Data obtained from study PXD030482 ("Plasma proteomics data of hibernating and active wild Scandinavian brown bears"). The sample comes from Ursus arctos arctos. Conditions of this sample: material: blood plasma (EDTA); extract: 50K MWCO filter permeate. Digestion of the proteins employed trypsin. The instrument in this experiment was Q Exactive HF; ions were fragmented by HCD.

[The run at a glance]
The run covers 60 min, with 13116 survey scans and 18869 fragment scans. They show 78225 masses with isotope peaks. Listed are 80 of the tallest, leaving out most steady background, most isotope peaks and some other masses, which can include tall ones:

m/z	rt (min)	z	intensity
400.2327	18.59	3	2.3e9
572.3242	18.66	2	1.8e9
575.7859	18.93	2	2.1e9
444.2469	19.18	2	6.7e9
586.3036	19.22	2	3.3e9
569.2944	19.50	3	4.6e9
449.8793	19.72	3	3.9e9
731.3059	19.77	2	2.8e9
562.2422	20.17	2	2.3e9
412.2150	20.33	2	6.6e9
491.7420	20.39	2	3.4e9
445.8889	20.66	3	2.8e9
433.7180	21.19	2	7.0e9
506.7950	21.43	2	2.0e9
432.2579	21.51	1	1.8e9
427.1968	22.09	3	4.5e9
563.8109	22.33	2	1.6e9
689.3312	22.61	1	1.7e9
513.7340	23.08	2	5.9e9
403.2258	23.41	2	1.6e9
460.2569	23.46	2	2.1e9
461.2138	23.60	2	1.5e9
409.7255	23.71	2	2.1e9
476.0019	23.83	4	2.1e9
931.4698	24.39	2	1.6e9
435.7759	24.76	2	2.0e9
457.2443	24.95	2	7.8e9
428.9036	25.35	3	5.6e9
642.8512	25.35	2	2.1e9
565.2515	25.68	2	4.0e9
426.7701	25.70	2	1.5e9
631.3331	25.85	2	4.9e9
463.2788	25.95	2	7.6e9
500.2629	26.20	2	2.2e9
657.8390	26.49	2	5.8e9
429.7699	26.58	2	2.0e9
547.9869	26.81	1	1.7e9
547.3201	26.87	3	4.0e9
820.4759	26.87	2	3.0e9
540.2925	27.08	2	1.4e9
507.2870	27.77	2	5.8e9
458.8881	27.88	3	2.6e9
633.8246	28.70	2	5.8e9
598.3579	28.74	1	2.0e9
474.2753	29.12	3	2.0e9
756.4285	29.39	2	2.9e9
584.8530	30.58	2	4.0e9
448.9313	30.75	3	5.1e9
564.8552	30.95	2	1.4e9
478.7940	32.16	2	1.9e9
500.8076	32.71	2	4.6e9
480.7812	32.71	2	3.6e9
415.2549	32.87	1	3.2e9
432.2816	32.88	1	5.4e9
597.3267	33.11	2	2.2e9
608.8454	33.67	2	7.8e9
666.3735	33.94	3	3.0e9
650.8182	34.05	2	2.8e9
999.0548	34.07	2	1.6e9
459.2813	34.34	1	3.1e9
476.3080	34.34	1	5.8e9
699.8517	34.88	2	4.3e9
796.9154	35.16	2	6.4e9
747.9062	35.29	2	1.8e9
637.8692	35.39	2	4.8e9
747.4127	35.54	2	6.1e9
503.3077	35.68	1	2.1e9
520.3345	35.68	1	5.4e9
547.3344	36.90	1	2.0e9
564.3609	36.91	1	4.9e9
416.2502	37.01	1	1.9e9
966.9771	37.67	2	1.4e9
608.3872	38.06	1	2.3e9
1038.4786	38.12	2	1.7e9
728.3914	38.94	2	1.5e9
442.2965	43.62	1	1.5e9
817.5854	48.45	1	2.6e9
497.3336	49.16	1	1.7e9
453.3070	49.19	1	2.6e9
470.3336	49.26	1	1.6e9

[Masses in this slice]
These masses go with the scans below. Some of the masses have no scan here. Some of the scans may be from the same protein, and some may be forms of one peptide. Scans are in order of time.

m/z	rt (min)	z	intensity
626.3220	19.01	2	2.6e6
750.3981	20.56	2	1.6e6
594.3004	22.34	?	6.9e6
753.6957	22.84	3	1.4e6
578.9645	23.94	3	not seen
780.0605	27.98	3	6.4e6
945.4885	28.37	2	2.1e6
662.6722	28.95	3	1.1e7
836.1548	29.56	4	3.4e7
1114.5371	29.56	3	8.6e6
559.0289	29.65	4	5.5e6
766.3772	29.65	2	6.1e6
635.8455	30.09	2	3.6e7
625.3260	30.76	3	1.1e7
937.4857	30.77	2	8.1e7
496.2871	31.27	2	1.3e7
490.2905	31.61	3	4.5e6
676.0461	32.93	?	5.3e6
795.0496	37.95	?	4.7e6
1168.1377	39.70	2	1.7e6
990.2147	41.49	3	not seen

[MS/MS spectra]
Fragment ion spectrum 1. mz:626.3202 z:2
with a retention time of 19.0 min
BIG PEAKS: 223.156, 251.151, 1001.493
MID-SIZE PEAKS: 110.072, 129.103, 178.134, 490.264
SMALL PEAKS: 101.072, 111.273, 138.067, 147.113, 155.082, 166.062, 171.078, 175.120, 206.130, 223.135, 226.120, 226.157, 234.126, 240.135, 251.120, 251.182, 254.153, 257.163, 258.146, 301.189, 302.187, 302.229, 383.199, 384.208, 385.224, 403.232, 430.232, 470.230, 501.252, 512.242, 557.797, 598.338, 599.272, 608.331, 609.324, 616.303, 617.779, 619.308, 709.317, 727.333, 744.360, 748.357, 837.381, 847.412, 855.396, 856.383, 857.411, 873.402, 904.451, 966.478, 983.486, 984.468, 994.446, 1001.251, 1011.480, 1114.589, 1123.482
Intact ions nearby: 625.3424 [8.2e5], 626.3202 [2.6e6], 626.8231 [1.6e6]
Labelled peaks:
y1 +K: 147.113
y3 +QQ: 403.232
y4 +S: 490.264
y5 +E: 619.308
y6 +E: 748.357
y7 +V: 847.412
y8 +G: 904.451
y9 +P: 1001.493
y9++: 501.252
y10 +L: 1114.589
y10++: 557.797
b2 +HL: 251.151
y1-H2O: 129.103
y2-H2O: 257.163
y2-NH3: 258.146
y3-H2O: 385.224
y9-H2O: 983.486
y9-NH3: 984.468
a2: 223.156
internal-PG: 155.082
internal-PGV: 254.153
internal-PGVEES: 599.272
imm Q: 101.072
imm H: 110.072
Top hit: HLPGVEESQQK
Match probability: 99%
From: Fetuin B (FETUB, A0A452RLE8, Ursus americanus)

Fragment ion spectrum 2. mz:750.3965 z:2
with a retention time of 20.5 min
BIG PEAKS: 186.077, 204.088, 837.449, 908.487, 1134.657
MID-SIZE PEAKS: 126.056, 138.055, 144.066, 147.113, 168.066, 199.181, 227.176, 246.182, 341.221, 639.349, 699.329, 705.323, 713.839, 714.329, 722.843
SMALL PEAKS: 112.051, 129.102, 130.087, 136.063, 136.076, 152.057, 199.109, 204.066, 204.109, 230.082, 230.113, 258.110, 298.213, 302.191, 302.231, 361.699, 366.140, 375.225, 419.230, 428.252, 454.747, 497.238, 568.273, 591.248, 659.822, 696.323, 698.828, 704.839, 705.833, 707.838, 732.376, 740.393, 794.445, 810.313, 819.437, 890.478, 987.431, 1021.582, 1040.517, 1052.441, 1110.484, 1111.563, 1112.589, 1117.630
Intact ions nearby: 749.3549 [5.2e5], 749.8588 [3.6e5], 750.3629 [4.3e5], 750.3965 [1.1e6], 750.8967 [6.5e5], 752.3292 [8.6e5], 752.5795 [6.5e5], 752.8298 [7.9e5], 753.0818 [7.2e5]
Labelled peaks:
y1 +K: 147.113
y3 +PP: 341.221
y4 +S: 428.252
y6 +PN: 639.349
y7 +T: 740.393
y8 +P: 837.449
y8++: 419.230
y9 +A: 908.487
y9++: 454.747
b2 +II: 227.176
b3 +A: 298.213
b8: 794.445
y1-H2O: 129.102
y1-NH3: 130.087
y7-H2O++: 361.699
y8-H2O: 819.437
y9-H2O: 890.478
a2: 199.181
HexNAc fragment: 138.055
HexNAc fragment: 144.066
HexNAc-2H2O: 168.066
HexNAc-H2O: 186.077
HexNAc: 204.088
HexHexNAc: 366.140
Y0: 1134.657
internal-PT: 199.109
internal-PTPNS: 497.238
Top hit: IIAPTPNSPPK plus O-linked sugar of composition HexNAc1Hex1 (+365.132 Da), site not determined
Match probability: 90%
From: Fetuin B (FETUB, A0A452RLE8, Ursus americanus)

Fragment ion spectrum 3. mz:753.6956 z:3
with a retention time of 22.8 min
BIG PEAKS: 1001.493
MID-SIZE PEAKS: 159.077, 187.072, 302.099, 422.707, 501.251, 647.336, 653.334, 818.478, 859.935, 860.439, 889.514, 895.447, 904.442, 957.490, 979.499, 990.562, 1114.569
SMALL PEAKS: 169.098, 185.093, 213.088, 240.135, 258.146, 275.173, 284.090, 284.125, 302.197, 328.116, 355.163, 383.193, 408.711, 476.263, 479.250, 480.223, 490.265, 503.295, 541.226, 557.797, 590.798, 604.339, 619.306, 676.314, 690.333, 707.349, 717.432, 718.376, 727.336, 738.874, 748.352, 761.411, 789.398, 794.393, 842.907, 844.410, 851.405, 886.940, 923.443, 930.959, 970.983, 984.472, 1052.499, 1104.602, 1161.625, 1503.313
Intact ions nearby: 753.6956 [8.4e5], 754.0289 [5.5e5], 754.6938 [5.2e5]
Relative to scan 1, this peptide measures about 1007.44 Da heavier. Shared peaks include that scan's y4, y5, y6, y8, y9, y9++, y10 and y10++.
Labelled peaks:
y2 +QK: 275.173
y4 +SQ: 490.265
y5 +E: 619.306
y6 +E: 748.352
y8 +GV: 904.442
y9 +P: 1001.493
y9++: 501.251
y10 +L: 1114.569
y10++: 557.797
y14++: 738.874
y16++ +NQ: 859.935
y17++ +A: 895.447
y18++ +A: 930.959
y19++ +P: 979.499
b2 +GE: 187.072
b3 +D: 302.099
b6 +PAA: 541.226
y2-NH3: 258.146
y9-NH3: 984.472
y12-NH3++: 653.334
y15-NH3++: 794.393
y16-NH3++: 851.405
y17-NH3++: 886.940
y19-NH3++: 970.983
b3-H2O: 284.090
a2: 159.077
internal-PA: 169.098
internal-DP-CO: 185.093
internal-DP: 213.088
internal-PAA: 240.135
internal-DPA: 284.125
internal-DPAA: 355.163
internal-PGVE: 383.193
y16++ 13C: 860.439
Top hit: GEDPAANQGPAHLPGVEESQQK
Match probability: 99%
From: Fetuin B (FETUB, A0A452RLE8, Ursus americanus)

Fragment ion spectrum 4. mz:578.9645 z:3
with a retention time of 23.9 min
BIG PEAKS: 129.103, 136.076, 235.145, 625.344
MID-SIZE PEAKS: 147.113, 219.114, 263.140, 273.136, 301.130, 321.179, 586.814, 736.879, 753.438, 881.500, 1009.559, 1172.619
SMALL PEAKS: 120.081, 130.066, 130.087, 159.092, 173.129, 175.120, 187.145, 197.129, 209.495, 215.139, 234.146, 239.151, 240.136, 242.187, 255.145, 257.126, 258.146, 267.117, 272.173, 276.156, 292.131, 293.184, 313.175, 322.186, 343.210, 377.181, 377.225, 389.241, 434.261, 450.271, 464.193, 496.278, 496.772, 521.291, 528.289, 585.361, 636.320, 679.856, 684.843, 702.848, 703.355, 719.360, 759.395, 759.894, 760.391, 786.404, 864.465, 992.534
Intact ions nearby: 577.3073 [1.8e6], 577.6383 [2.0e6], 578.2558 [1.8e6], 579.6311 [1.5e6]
Labelled peaks:
y1 +R: 175.120
y2 +P: 272.173
y3 +A: 343.210
y5 +GQ: 528.289
y6 +P: 625.344
y6++: 313.175
y7 +K: 753.438
y7++: 377.225
y8 +Q: 881.500
y9 +Q: 1009.559
y10 +Y: 1172.619
y10++: 586.814
y11++ +W: 679.856
y12++ +N: 736.879
y13++ +V: 786.404
b2 +YV: 263.140
b3 +N: 377.181
y2-NH3: 255.145
y8-NH3: 864.465
y9-NH3: 992.534
y9-NH3++: 496.772
a2: 235.145
internal-QQ: 257.126
internal-NW-CO: 273.136
internal-YQ: 292.131
internal-NW: 301.130
internal-NWY: 464.193
imm Y: 136.076
imm W: 159.092
Top hit: YVNWYQQKPGQAPR
Match probability: 99%
From: Ig-like domain-containing protein (A0A452SNV2, Ursus americanus)

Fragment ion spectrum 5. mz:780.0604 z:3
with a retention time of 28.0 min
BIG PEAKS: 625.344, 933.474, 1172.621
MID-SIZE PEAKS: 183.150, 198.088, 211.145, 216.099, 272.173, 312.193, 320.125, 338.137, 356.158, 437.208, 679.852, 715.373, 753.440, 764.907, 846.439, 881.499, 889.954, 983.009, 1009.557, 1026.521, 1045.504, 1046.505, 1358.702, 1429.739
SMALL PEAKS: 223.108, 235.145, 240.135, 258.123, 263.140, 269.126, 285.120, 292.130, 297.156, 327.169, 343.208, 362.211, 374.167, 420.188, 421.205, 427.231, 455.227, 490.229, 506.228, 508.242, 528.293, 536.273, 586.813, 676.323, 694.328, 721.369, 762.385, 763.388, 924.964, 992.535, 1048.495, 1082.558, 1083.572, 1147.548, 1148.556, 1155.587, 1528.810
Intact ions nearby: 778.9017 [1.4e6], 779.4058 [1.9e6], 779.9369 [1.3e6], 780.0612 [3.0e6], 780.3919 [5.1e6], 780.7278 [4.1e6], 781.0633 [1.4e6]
Labelled peaks:
y2 +PR: 272.173
y3 +A: 343.208
y5 +GQ: 528.293
y6 +P: 625.344
y7 +K: 753.440
y8 +Q: 881.499
y9 +Q: 1009.557
y10 +Y: 1172.621
y10++: 586.813
y11 +W: 1358.702
y11++: 679.852
y12 +A: 1429.739
y12++: 715.373
y13 +V: 1528.810
y13++: 764.907
y14++ +Y: 846.439
y15++ +S: 889.954
y16++ +S: 933.474
y17++ +V: 983.009
y18++ +S: 1026.521
b4: 374.167
y9-NH3: 992.535
y10-NH3: 1155.587
y16-NH3++: 924.964
b3-H2O: 269.126
b4-H2O: 356.158
b5-H2O: 455.227
internal-SQ-H2O: 198.088
internal-SQ: 216.099
internal-YV-CO: 235.145
internal-AW: 258.123
internal-YV: 263.140
internal-YQ: 292.130
internal-QAP: 297.156
internal-SSY-H2O: 320.125
internal-SSY: 338.137
internal-YQQ: 420.188
Top hit: ASQSVSSYVAWYQQKPGQAPR
Match probability: 99%
From: a variant or close relative of Ig-like domain-containing protein (A0A452SNV2, Ursus americanus)

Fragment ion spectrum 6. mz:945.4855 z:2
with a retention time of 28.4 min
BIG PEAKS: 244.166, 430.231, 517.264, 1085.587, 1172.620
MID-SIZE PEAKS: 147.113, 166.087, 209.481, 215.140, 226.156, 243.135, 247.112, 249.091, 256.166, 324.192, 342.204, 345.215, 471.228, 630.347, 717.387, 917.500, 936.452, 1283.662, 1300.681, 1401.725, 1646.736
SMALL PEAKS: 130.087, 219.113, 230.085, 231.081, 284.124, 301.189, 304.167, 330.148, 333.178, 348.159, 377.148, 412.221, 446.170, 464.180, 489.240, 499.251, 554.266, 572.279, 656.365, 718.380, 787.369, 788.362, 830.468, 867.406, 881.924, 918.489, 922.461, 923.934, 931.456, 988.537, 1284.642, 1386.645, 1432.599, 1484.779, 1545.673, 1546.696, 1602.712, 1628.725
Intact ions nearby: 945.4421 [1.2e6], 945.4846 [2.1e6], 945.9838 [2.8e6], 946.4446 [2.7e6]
Labelled peaks:
y1 +K: 147.113
y3 +GE: 333.178
y4 +P: 430.231
y5 +S: 517.264
y6 +L: 630.347
y7 +S: 717.387
y8 +L: 830.468
y9 +S: 917.500
y10 +A: 988.537
y11 +P: 1085.587
y12 +S: 1172.620
y13 +Q: 1300.681
y14 +T: 1401.725
b2 +EI: 243.135
b3 +V: 342.204
b4 +M[Oxidation]: 489.240
y1-NH3: 130.087
y4-H2O: 412.221
y5-H2O: 499.251
y13-NH3: 1283.662
b3-H2O: 324.192
b4-H2O: 471.228
b5-H2O: 572.279
b7-H2O: 787.369
a2: 215.140
internal-M[Oxidation]T-H2O: 231.081
internal-VM[Oxidation]: 247.112
internal-M[Oxidation]T: 249.091
internal-PGE: 284.124
internal-VM[Oxidation]T-H2O: 330.148
internal-VM[Oxidation]T: 348.159
internal-M[Oxidation]TQ: 377.148
internal-M[Oxidation]TQS: 464.180
Top hit: EIVM[Oxidation]TQSPASLSLSPGEK
Match probability: 99%
From: Ig-like domain-containing protein (A0A452SNV2, Ursus americanus)

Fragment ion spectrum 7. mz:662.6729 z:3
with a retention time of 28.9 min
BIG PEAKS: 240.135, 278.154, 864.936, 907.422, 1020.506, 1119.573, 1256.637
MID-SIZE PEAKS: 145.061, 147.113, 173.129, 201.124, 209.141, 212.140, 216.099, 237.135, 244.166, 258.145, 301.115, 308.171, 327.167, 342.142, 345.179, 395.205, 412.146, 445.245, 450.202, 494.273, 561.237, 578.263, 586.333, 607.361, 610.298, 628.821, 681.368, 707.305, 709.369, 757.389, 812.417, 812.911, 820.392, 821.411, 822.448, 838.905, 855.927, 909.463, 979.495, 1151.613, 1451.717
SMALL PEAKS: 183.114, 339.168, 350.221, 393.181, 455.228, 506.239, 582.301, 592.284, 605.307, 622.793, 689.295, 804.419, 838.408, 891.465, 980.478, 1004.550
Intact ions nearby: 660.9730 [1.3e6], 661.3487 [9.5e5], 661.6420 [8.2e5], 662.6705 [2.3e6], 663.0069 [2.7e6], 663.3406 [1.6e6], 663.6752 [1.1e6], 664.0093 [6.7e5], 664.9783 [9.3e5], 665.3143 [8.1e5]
Labelled peaks:
y1 +K: 147.113
y2 +M: 278.154
y3 +D: 393.181
y4 +G: 450.202
y5 +Q: 578.263
y6 +E: 707.305
y7 +I: 820.392
y8 +S: 907.422
y9 +L: 1020.506
y10 +V: 1119.573
y11 +H: 1256.637
y11++: 628.821
y14++ +SGI: 757.389
y16++ +SQ: 864.936
b2 +GS: 145.061
b3 +I: 258.145
b4 +S: 345.179
y5-NH3: 561.237
y6-H2O: 689.295
y15-H2O++: 812.417
y15-NH3++: 812.911
y16-H2O++: 855.927
b3-H2O: 240.135
b4-H2O: 327.167
b5-H2O: 455.228
internal-SI-CO: 173.129
internal-SI-H2O: 183.114
internal-SI: 201.124
internal-HV-CO: 209.141
internal-SQ: 216.099
internal-HV: 237.135
internal-QGD: 301.115
internal-GIH: 308.171
internal-IHV: 350.221
internal-SGIH: 395.205
Top hit: GSISQSGIHVLSIEQGDMK
Match probability: 99%
From: Pregnancy zone protein-like (LOC103669182, A0A8M1H324, Ursus maritimus)

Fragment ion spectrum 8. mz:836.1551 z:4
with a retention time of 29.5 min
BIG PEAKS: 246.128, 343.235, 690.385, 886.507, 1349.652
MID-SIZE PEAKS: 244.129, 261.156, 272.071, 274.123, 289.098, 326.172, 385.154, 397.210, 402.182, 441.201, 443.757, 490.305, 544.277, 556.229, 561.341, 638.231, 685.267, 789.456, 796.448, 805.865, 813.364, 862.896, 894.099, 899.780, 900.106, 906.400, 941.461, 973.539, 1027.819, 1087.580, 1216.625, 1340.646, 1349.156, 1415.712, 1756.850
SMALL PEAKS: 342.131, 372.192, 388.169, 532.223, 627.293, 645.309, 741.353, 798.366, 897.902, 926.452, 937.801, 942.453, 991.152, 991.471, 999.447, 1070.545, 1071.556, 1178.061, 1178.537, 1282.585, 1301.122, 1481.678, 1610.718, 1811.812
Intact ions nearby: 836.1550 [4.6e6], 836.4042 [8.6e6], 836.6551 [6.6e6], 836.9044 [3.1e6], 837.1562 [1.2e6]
Labelled peaks:
y3 +PVK: 343.235
y4 +F: 490.305
y5 +A: 561.341
y6 +E: 690.385
y7 +V: 789.456
y8 +P: 886.507
y8++: 443.757
y9 +S: 973.539
y10 +N: 1087.580
y11 +E: 1216.625
y13 +AQ: 1415.712
y16 +PED: 1756.850
y19++ +EKK: 1071.556
y24++: 1349.156
y24+++: 899.780
b3 +GSV: 244.129
b4 +Q: 372.192
b5 +C[Carbamidomethyl]: 532.223
b6 +L: 645.309
y10-NH3: 1070.545
y21-NH3++: 1178.061
y24-NH3++: 1340.646
b6-H2O: 627.293
internal-C[Carbamidomethyl]L-CO: 246.128
internal-C[Carbamidomethyl]L: 274.123
internal-QC[Carbamidomethyl]: 289.098
internal-LPD: 326.172
internal-PED: 342.131
internal-VQC[Carbamidomethyl]: 388.169
internal-PVEA: 397.210
internal-QC[Carbamidomethyl]L: 402.182
internal-PDLD: 441.201
internal-PVEAF: 544.277
internal-PDLDD: 556.229
internal-PDLDDE: 685.267
y24++ 13C: 1349.652
Top hit: GSVQC[Carbamidomethyl]LPDLDDEKKPEDAQENSPVEAFPVK
Match probability: 99%
From: Fetuin B (FETUB, A0A452RLE8, Ursus americanus)

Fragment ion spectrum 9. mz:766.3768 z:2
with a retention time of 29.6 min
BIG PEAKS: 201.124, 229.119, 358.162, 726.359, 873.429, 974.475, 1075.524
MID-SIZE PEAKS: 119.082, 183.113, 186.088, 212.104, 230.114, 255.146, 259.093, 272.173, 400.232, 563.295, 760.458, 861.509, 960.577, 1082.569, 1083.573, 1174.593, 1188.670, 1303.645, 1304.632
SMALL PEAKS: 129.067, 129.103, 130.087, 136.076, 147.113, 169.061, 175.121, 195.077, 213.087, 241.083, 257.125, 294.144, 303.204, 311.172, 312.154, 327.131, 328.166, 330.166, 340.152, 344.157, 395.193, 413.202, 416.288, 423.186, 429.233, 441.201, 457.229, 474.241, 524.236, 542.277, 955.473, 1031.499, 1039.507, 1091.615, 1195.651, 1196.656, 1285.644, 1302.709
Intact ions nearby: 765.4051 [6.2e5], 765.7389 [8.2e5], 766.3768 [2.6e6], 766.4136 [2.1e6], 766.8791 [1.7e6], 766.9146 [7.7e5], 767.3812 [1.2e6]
Labelled peaks:
y1 +R: 175.121
y2 +P: 272.173
y3 +Q: 400.232
y4 +Y: 563.295
y5 +Y: 726.359
y6 +F: 873.429
y7 +T: 974.475
y8 +T: 1075.524
y9 +V: 1174.593
y10 +E: 1303.645
b2 +VE: 229.119
b3 +E: 358.162
b4 +V: 457.229
y2-NH3: 255.146
b3-H2O: 340.152
a2: 201.124
a3: 330.166
a4: 429.233
internal-EE-H2O: 241.083
internal-EE: 259.093
imm Y: 136.076
Top hit: VEEVTTFYYQPR
Match probability: 99%
From: Pregnancy zone protein-like (LOC103669182, A0A8M1H324, Ursus maritimus)

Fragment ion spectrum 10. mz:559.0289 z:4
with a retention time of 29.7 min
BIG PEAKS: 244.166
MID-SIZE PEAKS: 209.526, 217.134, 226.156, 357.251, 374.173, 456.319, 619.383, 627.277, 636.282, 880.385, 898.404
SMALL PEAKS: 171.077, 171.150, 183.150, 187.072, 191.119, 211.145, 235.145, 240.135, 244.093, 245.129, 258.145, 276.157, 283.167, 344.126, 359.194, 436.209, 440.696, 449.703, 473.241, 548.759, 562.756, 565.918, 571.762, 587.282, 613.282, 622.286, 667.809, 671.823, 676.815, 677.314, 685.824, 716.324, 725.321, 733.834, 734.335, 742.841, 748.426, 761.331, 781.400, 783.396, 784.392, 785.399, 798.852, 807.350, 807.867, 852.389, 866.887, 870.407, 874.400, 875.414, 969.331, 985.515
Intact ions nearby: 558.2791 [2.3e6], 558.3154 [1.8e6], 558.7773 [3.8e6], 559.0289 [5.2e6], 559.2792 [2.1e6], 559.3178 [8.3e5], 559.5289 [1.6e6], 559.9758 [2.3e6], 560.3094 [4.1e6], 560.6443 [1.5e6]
Labelled peaks:
y2 +PK: 244.166
y3 +L: 357.251
y4 +V: 456.319
y5 +Y: 619.383
y6 +E: 748.426
b7: 761.331
b8++ +H: 449.703
b10++ +PF: 571.762
b11++ +E: 636.282
b12++ +V: 685.824
b13++ +N: 742.841
y2-H2O: 226.156
b8-H2O: 880.385
b8-H2O++: 440.696
b10-H2O++: 562.756
b11-H2O++: 627.277
b12-H2O++: 676.815
b13-H2O++: 733.834
b14-NH3++: 798.852
internal-LP-CO: 183.150
internal-GE: 187.072
internal-LP: 211.145
internal-PF-CO: 217.134
internal-EK-H2O: 240.135
internal-NE: 244.093
internal-PF: 245.129
internal-EK: 258.145
internal-EKT: 359.194
internal-PFE: 374.173
internal-PFEV: 473.241
internal-PFEVN: 587.282
internal-PFEVNE: 716.324
b12-H2O++ 13C: 677.314
b13-H2O++ 13C: 734.335
Top hit: ESGEKTEHPFEVNEYVLPK with an M+1 precursor
Match probability: 99%
From: Pregnancy zone protein-like (LOC103669182, A0A8M1H324, Ursus maritimus)

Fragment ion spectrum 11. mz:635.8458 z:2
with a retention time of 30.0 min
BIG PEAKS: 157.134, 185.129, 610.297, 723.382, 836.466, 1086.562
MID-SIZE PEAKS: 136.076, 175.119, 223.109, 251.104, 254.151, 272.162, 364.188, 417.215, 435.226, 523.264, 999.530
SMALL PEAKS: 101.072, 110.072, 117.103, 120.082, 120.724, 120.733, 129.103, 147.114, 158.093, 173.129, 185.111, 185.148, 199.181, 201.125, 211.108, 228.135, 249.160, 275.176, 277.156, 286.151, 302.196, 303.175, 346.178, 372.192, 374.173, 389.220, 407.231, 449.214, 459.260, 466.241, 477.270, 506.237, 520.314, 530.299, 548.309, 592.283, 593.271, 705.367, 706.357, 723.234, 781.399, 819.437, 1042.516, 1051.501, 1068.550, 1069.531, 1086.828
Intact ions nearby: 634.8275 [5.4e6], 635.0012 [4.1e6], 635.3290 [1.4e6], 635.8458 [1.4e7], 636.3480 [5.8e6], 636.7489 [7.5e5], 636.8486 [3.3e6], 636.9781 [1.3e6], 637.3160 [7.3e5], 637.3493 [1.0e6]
Labelled peaks:
y1 +R: 175.119
y2 +Q: 303.175
y3 +Y: 466.241
y4 +G: 523.264
y5 +S: 610.297
y6 +I: 723.382
y7 +L: 836.466
y8 +Y: 999.530
y9 +S: 1086.562
b2 +AI: 185.129
b3 +S: 272.162
b4 +Y: 435.226
b5 +L: 548.309
y1-NH3: 158.093
y2-NH3: 286.151
y3-NH3: 449.214
y4-NH3: 506.237
y5-H2O: 592.283
y5-NH3: 593.271
y6-H2O: 705.367
y6-NH3: 706.357
y7-NH3: 819.437
y9-H2O: 1068.550
y9-NH3: 1069.531
b3-H2O: 254.151
b4-H2O: 417.215
b5-H2O: 530.299
a2: 157.134
a4: 407.231
a5: 520.314
internal-IS-CO: 173.129
internal-IS: 201.125
internal-SY-CO: 223.109
internal-YL-CO: 249.160
internal-SY: 251.104
internal-YL: 277.156
internal-ISY-H2O: 346.178
internal-ISY: 364.188
internal-ISYL: 477.270
imm Q: 101.072
imm Y: 136.076
Top hit: AISYLISGYQR
Match probability: 99%
From: Pregnancy zone protein-like (LOC103669182, A0A8M1H324, Ursus maritimus)

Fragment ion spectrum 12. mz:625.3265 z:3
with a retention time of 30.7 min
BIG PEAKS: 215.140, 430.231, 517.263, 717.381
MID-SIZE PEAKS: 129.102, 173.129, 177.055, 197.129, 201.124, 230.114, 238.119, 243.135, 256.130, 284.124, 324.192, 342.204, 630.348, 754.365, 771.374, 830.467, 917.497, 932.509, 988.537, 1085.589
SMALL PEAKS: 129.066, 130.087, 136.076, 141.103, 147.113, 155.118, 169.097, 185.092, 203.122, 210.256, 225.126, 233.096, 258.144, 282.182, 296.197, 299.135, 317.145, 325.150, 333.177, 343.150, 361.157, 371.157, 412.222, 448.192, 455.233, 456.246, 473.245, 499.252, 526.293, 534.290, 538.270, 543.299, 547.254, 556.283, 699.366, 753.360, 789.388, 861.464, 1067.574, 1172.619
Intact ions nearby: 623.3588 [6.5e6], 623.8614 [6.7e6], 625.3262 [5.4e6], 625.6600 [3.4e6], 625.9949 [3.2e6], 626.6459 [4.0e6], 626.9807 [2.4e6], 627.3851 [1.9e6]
Against scan 6, the neutral mass is about 16.00 Da lighter. Recurring here: scan 6's y5, y6, y7, y8, y9, y10, y11 and y12. Moved by the same mass: scan 6's b4 to 473.245.
Labelled peaks:
y1 +K: 147.113
y3 +GE: 333.177
y4 +P: 430.231
y5 +S: 517.263
y6 +L: 630.348
y7 +S: 717.381
y8 +L: 830.467
y9 +S: 917.497
y10 +A: 988.537
y11 +P: 1085.589
y11++: 543.299
y12 +S: 1172.619
b2 +EI: 243.135
b3 +V: 342.204
b4 +M: 473.245
b7 +TQS: 789.388
y1-H2O: 129.102
y1-NH3: 130.087
y2-H2O: 258.144
y4-H2O: 412.222
y5-H2O: 499.252
y7-H2O: 699.366
y11-H2O: 1067.574
y11-H2O++: 534.290
b2-H2O: 225.126
b3-H2O: 324.192
b4-H2O: 455.233
b5-H2O: 556.283
b7-H2O: 771.374
a2: 215.140
internal-PA-CO: 141.103
internal-PA: 169.097
internal-SL-CO: 173.129
internal-SP: 185.092
internal-SL: 201.124
internal-TQ: 230.114
internal-MT: 233.096
internal-SPA-H2O: 238.119
internal-SPA: 256.130
internal-PGE: 284.124
internal-TQS-H2O: 299.135
internal-TQS: 317.145
internal-MTQ: 361.157
internal-SPGE: 371.157
internal-PASLS: 456.246
Top hit: EIVMTQSPASLSLSPGEK
Match probability: 99%
From: Ig-like domain-containing protein (A0A452SNV2, Ursus americanus)

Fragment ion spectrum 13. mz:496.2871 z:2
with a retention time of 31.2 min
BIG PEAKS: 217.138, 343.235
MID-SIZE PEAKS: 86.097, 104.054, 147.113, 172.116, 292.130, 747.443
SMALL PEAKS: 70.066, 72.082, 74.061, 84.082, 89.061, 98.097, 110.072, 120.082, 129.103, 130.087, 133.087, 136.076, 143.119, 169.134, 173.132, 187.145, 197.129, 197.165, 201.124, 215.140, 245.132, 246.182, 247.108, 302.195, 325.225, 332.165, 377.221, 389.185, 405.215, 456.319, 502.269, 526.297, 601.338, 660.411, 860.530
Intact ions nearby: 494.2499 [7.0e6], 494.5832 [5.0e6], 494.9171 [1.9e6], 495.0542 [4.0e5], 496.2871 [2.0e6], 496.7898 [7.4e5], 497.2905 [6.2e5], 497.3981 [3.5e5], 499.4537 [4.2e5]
Labelled peaks:
y1 +K: 147.113
y2 +V: 246.182
y3 +P: 343.235
y4 +I: 456.319
y5++ +F: 302.195
y6 +G: 660.411
y7 +S: 747.443
y8 +I: 860.530
b2 +MI: 245.132
b3 +S: 332.165
b4 +G: 389.185
y1-H2O: 129.103
y1-NH3: 130.087
y3-H2O: 325.225
a2: 217.138
internal-PV-CO: 169.134
internal-PV: 197.129
internal-IS: 201.124
internal-SGF: 292.130
internal-ISGF: 405.215
imm P: 70.066
imm V: 72.082
imm K-NH3: 84.082
imm L/I: 86.097
imm M: 104.054
imm F: 120.082
Top hit: MISGFIPVK
Match probability: 99%
From: Pregnancy zone protein-like (LOC103669182, A0A8M1H324, Ursus maritimus)

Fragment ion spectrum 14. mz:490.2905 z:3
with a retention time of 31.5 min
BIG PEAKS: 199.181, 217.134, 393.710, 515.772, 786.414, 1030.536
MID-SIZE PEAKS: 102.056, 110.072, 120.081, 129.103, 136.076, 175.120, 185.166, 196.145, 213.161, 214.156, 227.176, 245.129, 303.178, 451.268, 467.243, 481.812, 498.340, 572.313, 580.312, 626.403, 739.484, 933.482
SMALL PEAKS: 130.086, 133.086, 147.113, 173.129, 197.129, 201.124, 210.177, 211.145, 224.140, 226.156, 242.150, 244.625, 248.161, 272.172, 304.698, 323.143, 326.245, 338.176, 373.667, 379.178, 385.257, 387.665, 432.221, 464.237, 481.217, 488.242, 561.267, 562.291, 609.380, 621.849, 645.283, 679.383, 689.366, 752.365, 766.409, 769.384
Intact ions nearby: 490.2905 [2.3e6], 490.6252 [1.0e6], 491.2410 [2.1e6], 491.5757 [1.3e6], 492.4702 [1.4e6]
Labelled peaks:
y1 +R: 175.120
y2 +Q: 303.178
y3 +E: 432.221
y4 +E: 561.267
y5 +K: 689.366
y6 +P: 786.414
y6++: 393.710
y7 +F: 933.482
y7++: 467.243
y8 +P: 1030.536
y8++: 515.772
y9++ +L: 572.313
y10++ +V: 621.849
b2 +LL: 227.176
b3 +V: 326.245
y6-NH3: 769.384
a2: 199.181
internal-LV-CO: 185.166
internal-LP: 211.145
internal-LV: 213.161
internal-PF-CO: 217.134
internal-PK: 226.156
internal-PF: 245.129
imm E: 102.056
imm F: 120.081
Top hit: LLVLPFPKEEQR
Match probability: 99%
From: Fetuin B (FETUB, A0A452RLE8, Ursus americanus)
Apparently also in the isolation window: QIIQLLPR, charge 2, m/z 490.82; its peaks: b2 242.150, y2 272.172, y3 385.257, y4 498.340, y5 626.403, y6 739.484

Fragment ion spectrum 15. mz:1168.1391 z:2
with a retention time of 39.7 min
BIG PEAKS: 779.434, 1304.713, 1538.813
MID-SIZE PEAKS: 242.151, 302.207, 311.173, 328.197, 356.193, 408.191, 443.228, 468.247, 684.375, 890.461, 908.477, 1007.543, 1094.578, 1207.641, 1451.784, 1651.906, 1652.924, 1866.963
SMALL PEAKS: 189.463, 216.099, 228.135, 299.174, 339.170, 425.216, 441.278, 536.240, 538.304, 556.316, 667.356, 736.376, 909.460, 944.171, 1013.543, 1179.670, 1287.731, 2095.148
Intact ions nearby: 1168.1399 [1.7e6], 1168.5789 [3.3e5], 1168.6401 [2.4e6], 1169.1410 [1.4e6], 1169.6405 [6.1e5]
Labelled peaks:
y4: 468.247
y7 +PTL: 779.434
y8 +E: 908.477
y9 +V: 1007.543
y10 +S: 1094.578
y12 +PL: 1304.713
y13 +F: 1451.784
y14 +S: 1538.813
y15 +L: 1651.906
b2 +LQ: 242.151
b3 +G: 299.174
b4 +G: 356.193
b6 +LS: 556.316
b7 +Q: 684.375
y8-H2O: 890.461
b4-NH3: 339.170
b6-H2O: 538.304
b10-H2O: 1013.543
a4: 328.197
internal-SQ: 216.099
internal-GGL: 228.135
Top hit: LQGGLSQLSFPLSVEPTLGTYK
Match probability: 98%
From: Pregnancy zone protein-like (LOC103669182, A0A8M1H324, Ursus maritimus)

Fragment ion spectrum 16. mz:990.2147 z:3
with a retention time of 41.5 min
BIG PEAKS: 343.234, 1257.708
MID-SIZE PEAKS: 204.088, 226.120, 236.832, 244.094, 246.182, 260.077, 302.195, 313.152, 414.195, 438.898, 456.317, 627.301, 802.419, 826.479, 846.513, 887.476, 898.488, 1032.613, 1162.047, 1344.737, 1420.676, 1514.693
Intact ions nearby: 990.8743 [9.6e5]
Labelled peaks:
y2 +VK: 246.182
y3 +P: 343.234
y4 +L: 456.317
y7 +YNL: 846.513
y9 +SV: 1032.613
y11 +PQ: 1257.708
y12 +S: 1344.737
b4: 414.195
b8: 826.479
internal-PQ: 226.120
internal-DQ: 244.094
internal-SPQ: 313.152
internal-PEAELS: 627.301
Top hit: AVDQSVLLMKPEAELSPQSVYNLLPVK
Match probability: 90%
From: Pregnancy zone protein-like (LOC103669182, A0A8M1H324, Ursus maritimus)

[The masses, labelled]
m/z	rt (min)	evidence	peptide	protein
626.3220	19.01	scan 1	HLPGVEESQQK	FETUB
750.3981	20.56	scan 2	IIAPTPNSPPK and O-linked sugar of composition HexNAc1Hex1 (+365.132 Da), position not fixed by the fragments	FETUB
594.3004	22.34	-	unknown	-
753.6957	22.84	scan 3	GEDPAANQGPAHLPGVEESQQK	FETUB
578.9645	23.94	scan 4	YVNWYQQKPGQAPR	Ig-like domain-containing protein (A0A452SNV2)
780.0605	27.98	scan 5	ASQSVSSYVAWYQQKPGQAPR	a variant or close relative of Ig-like domain-containing protein (A0A452SNV2)
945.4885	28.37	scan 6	EIVM[Oxidation]TQSPASLSLSPGEK	Ig-like domain-containing protein (A0A452SNV2)
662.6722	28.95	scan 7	GSISQSGIHVLSIEQGDMK	Pregnancy zone protein-like (A0A8M1H324)
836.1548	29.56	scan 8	GSVQC[Carbamidomethyl]LPDLDDEKKPEDAQENSPVEAFPVK	FETUB
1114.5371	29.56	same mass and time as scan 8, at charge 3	GSVQC[Carbamidomethyl]LPDLDDEKKPEDAQENSPVEAFPVK	FETUB
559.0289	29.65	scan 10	ESGEKTEHPFEVNEYVLPK with an M+1 precursor	Pregnancy zone protein-like (A0A8M1H324)
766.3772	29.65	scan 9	VEEVTTFYYQPR	Pregnancy zone protein-like (A0A8M1H324)
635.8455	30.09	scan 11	AISYLISGYQR	Pregnancy zone protein-like (A0A8M1H324)
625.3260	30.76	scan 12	EIVMTQSPASLSLSPGEK	Ig-like domain-containing protein (A0A452SNV2)
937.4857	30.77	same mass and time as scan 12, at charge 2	EIVMTQSPASLSLSPGEK	Ig-like domain-containing protein (A0A452SNV2)
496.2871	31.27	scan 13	MISGFIPVK	Pregnancy zone protein-like (A0A8M1H324)
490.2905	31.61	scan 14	LLVLPFPKEEQR	FETUB
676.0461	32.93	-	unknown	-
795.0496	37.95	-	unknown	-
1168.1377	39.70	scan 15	LQGGLSQLSFPLSVEPTLGTYK	Pregnancy zone protein-like (A0A8M1H324)
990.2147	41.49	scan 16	AVDQSVLLMKPEAELSPQSVYNLLPVK	Pregnancy zone protein-like (A0A8M1H324)

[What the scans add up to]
- Scans 1, 2, 3, 8 and 14: 5 peptides of Fetuin B (FETUB, A0A452RLE8, Ursus americanus). These scans cover residues 265-297, 302-331 and 357-368 of its 386 residues.
- Scans 4, 5, 6 and 12: 3 peptides of Ig-like domain-containing protein (A0A452SNV2, Ursus americanus) or of its close relatives.
- Scans 7, 9, 10, 11, 13, 15 and 16: 7 peptides of Pregnancy zone protein-like (LOC103669182, A0A8M1H324, Ursus maritimus). These scans cover residues 180-201, 207-225, 501-519, 597-623, 1006-1016, 1190-1201 and 1387-1395 of its 1478 residues.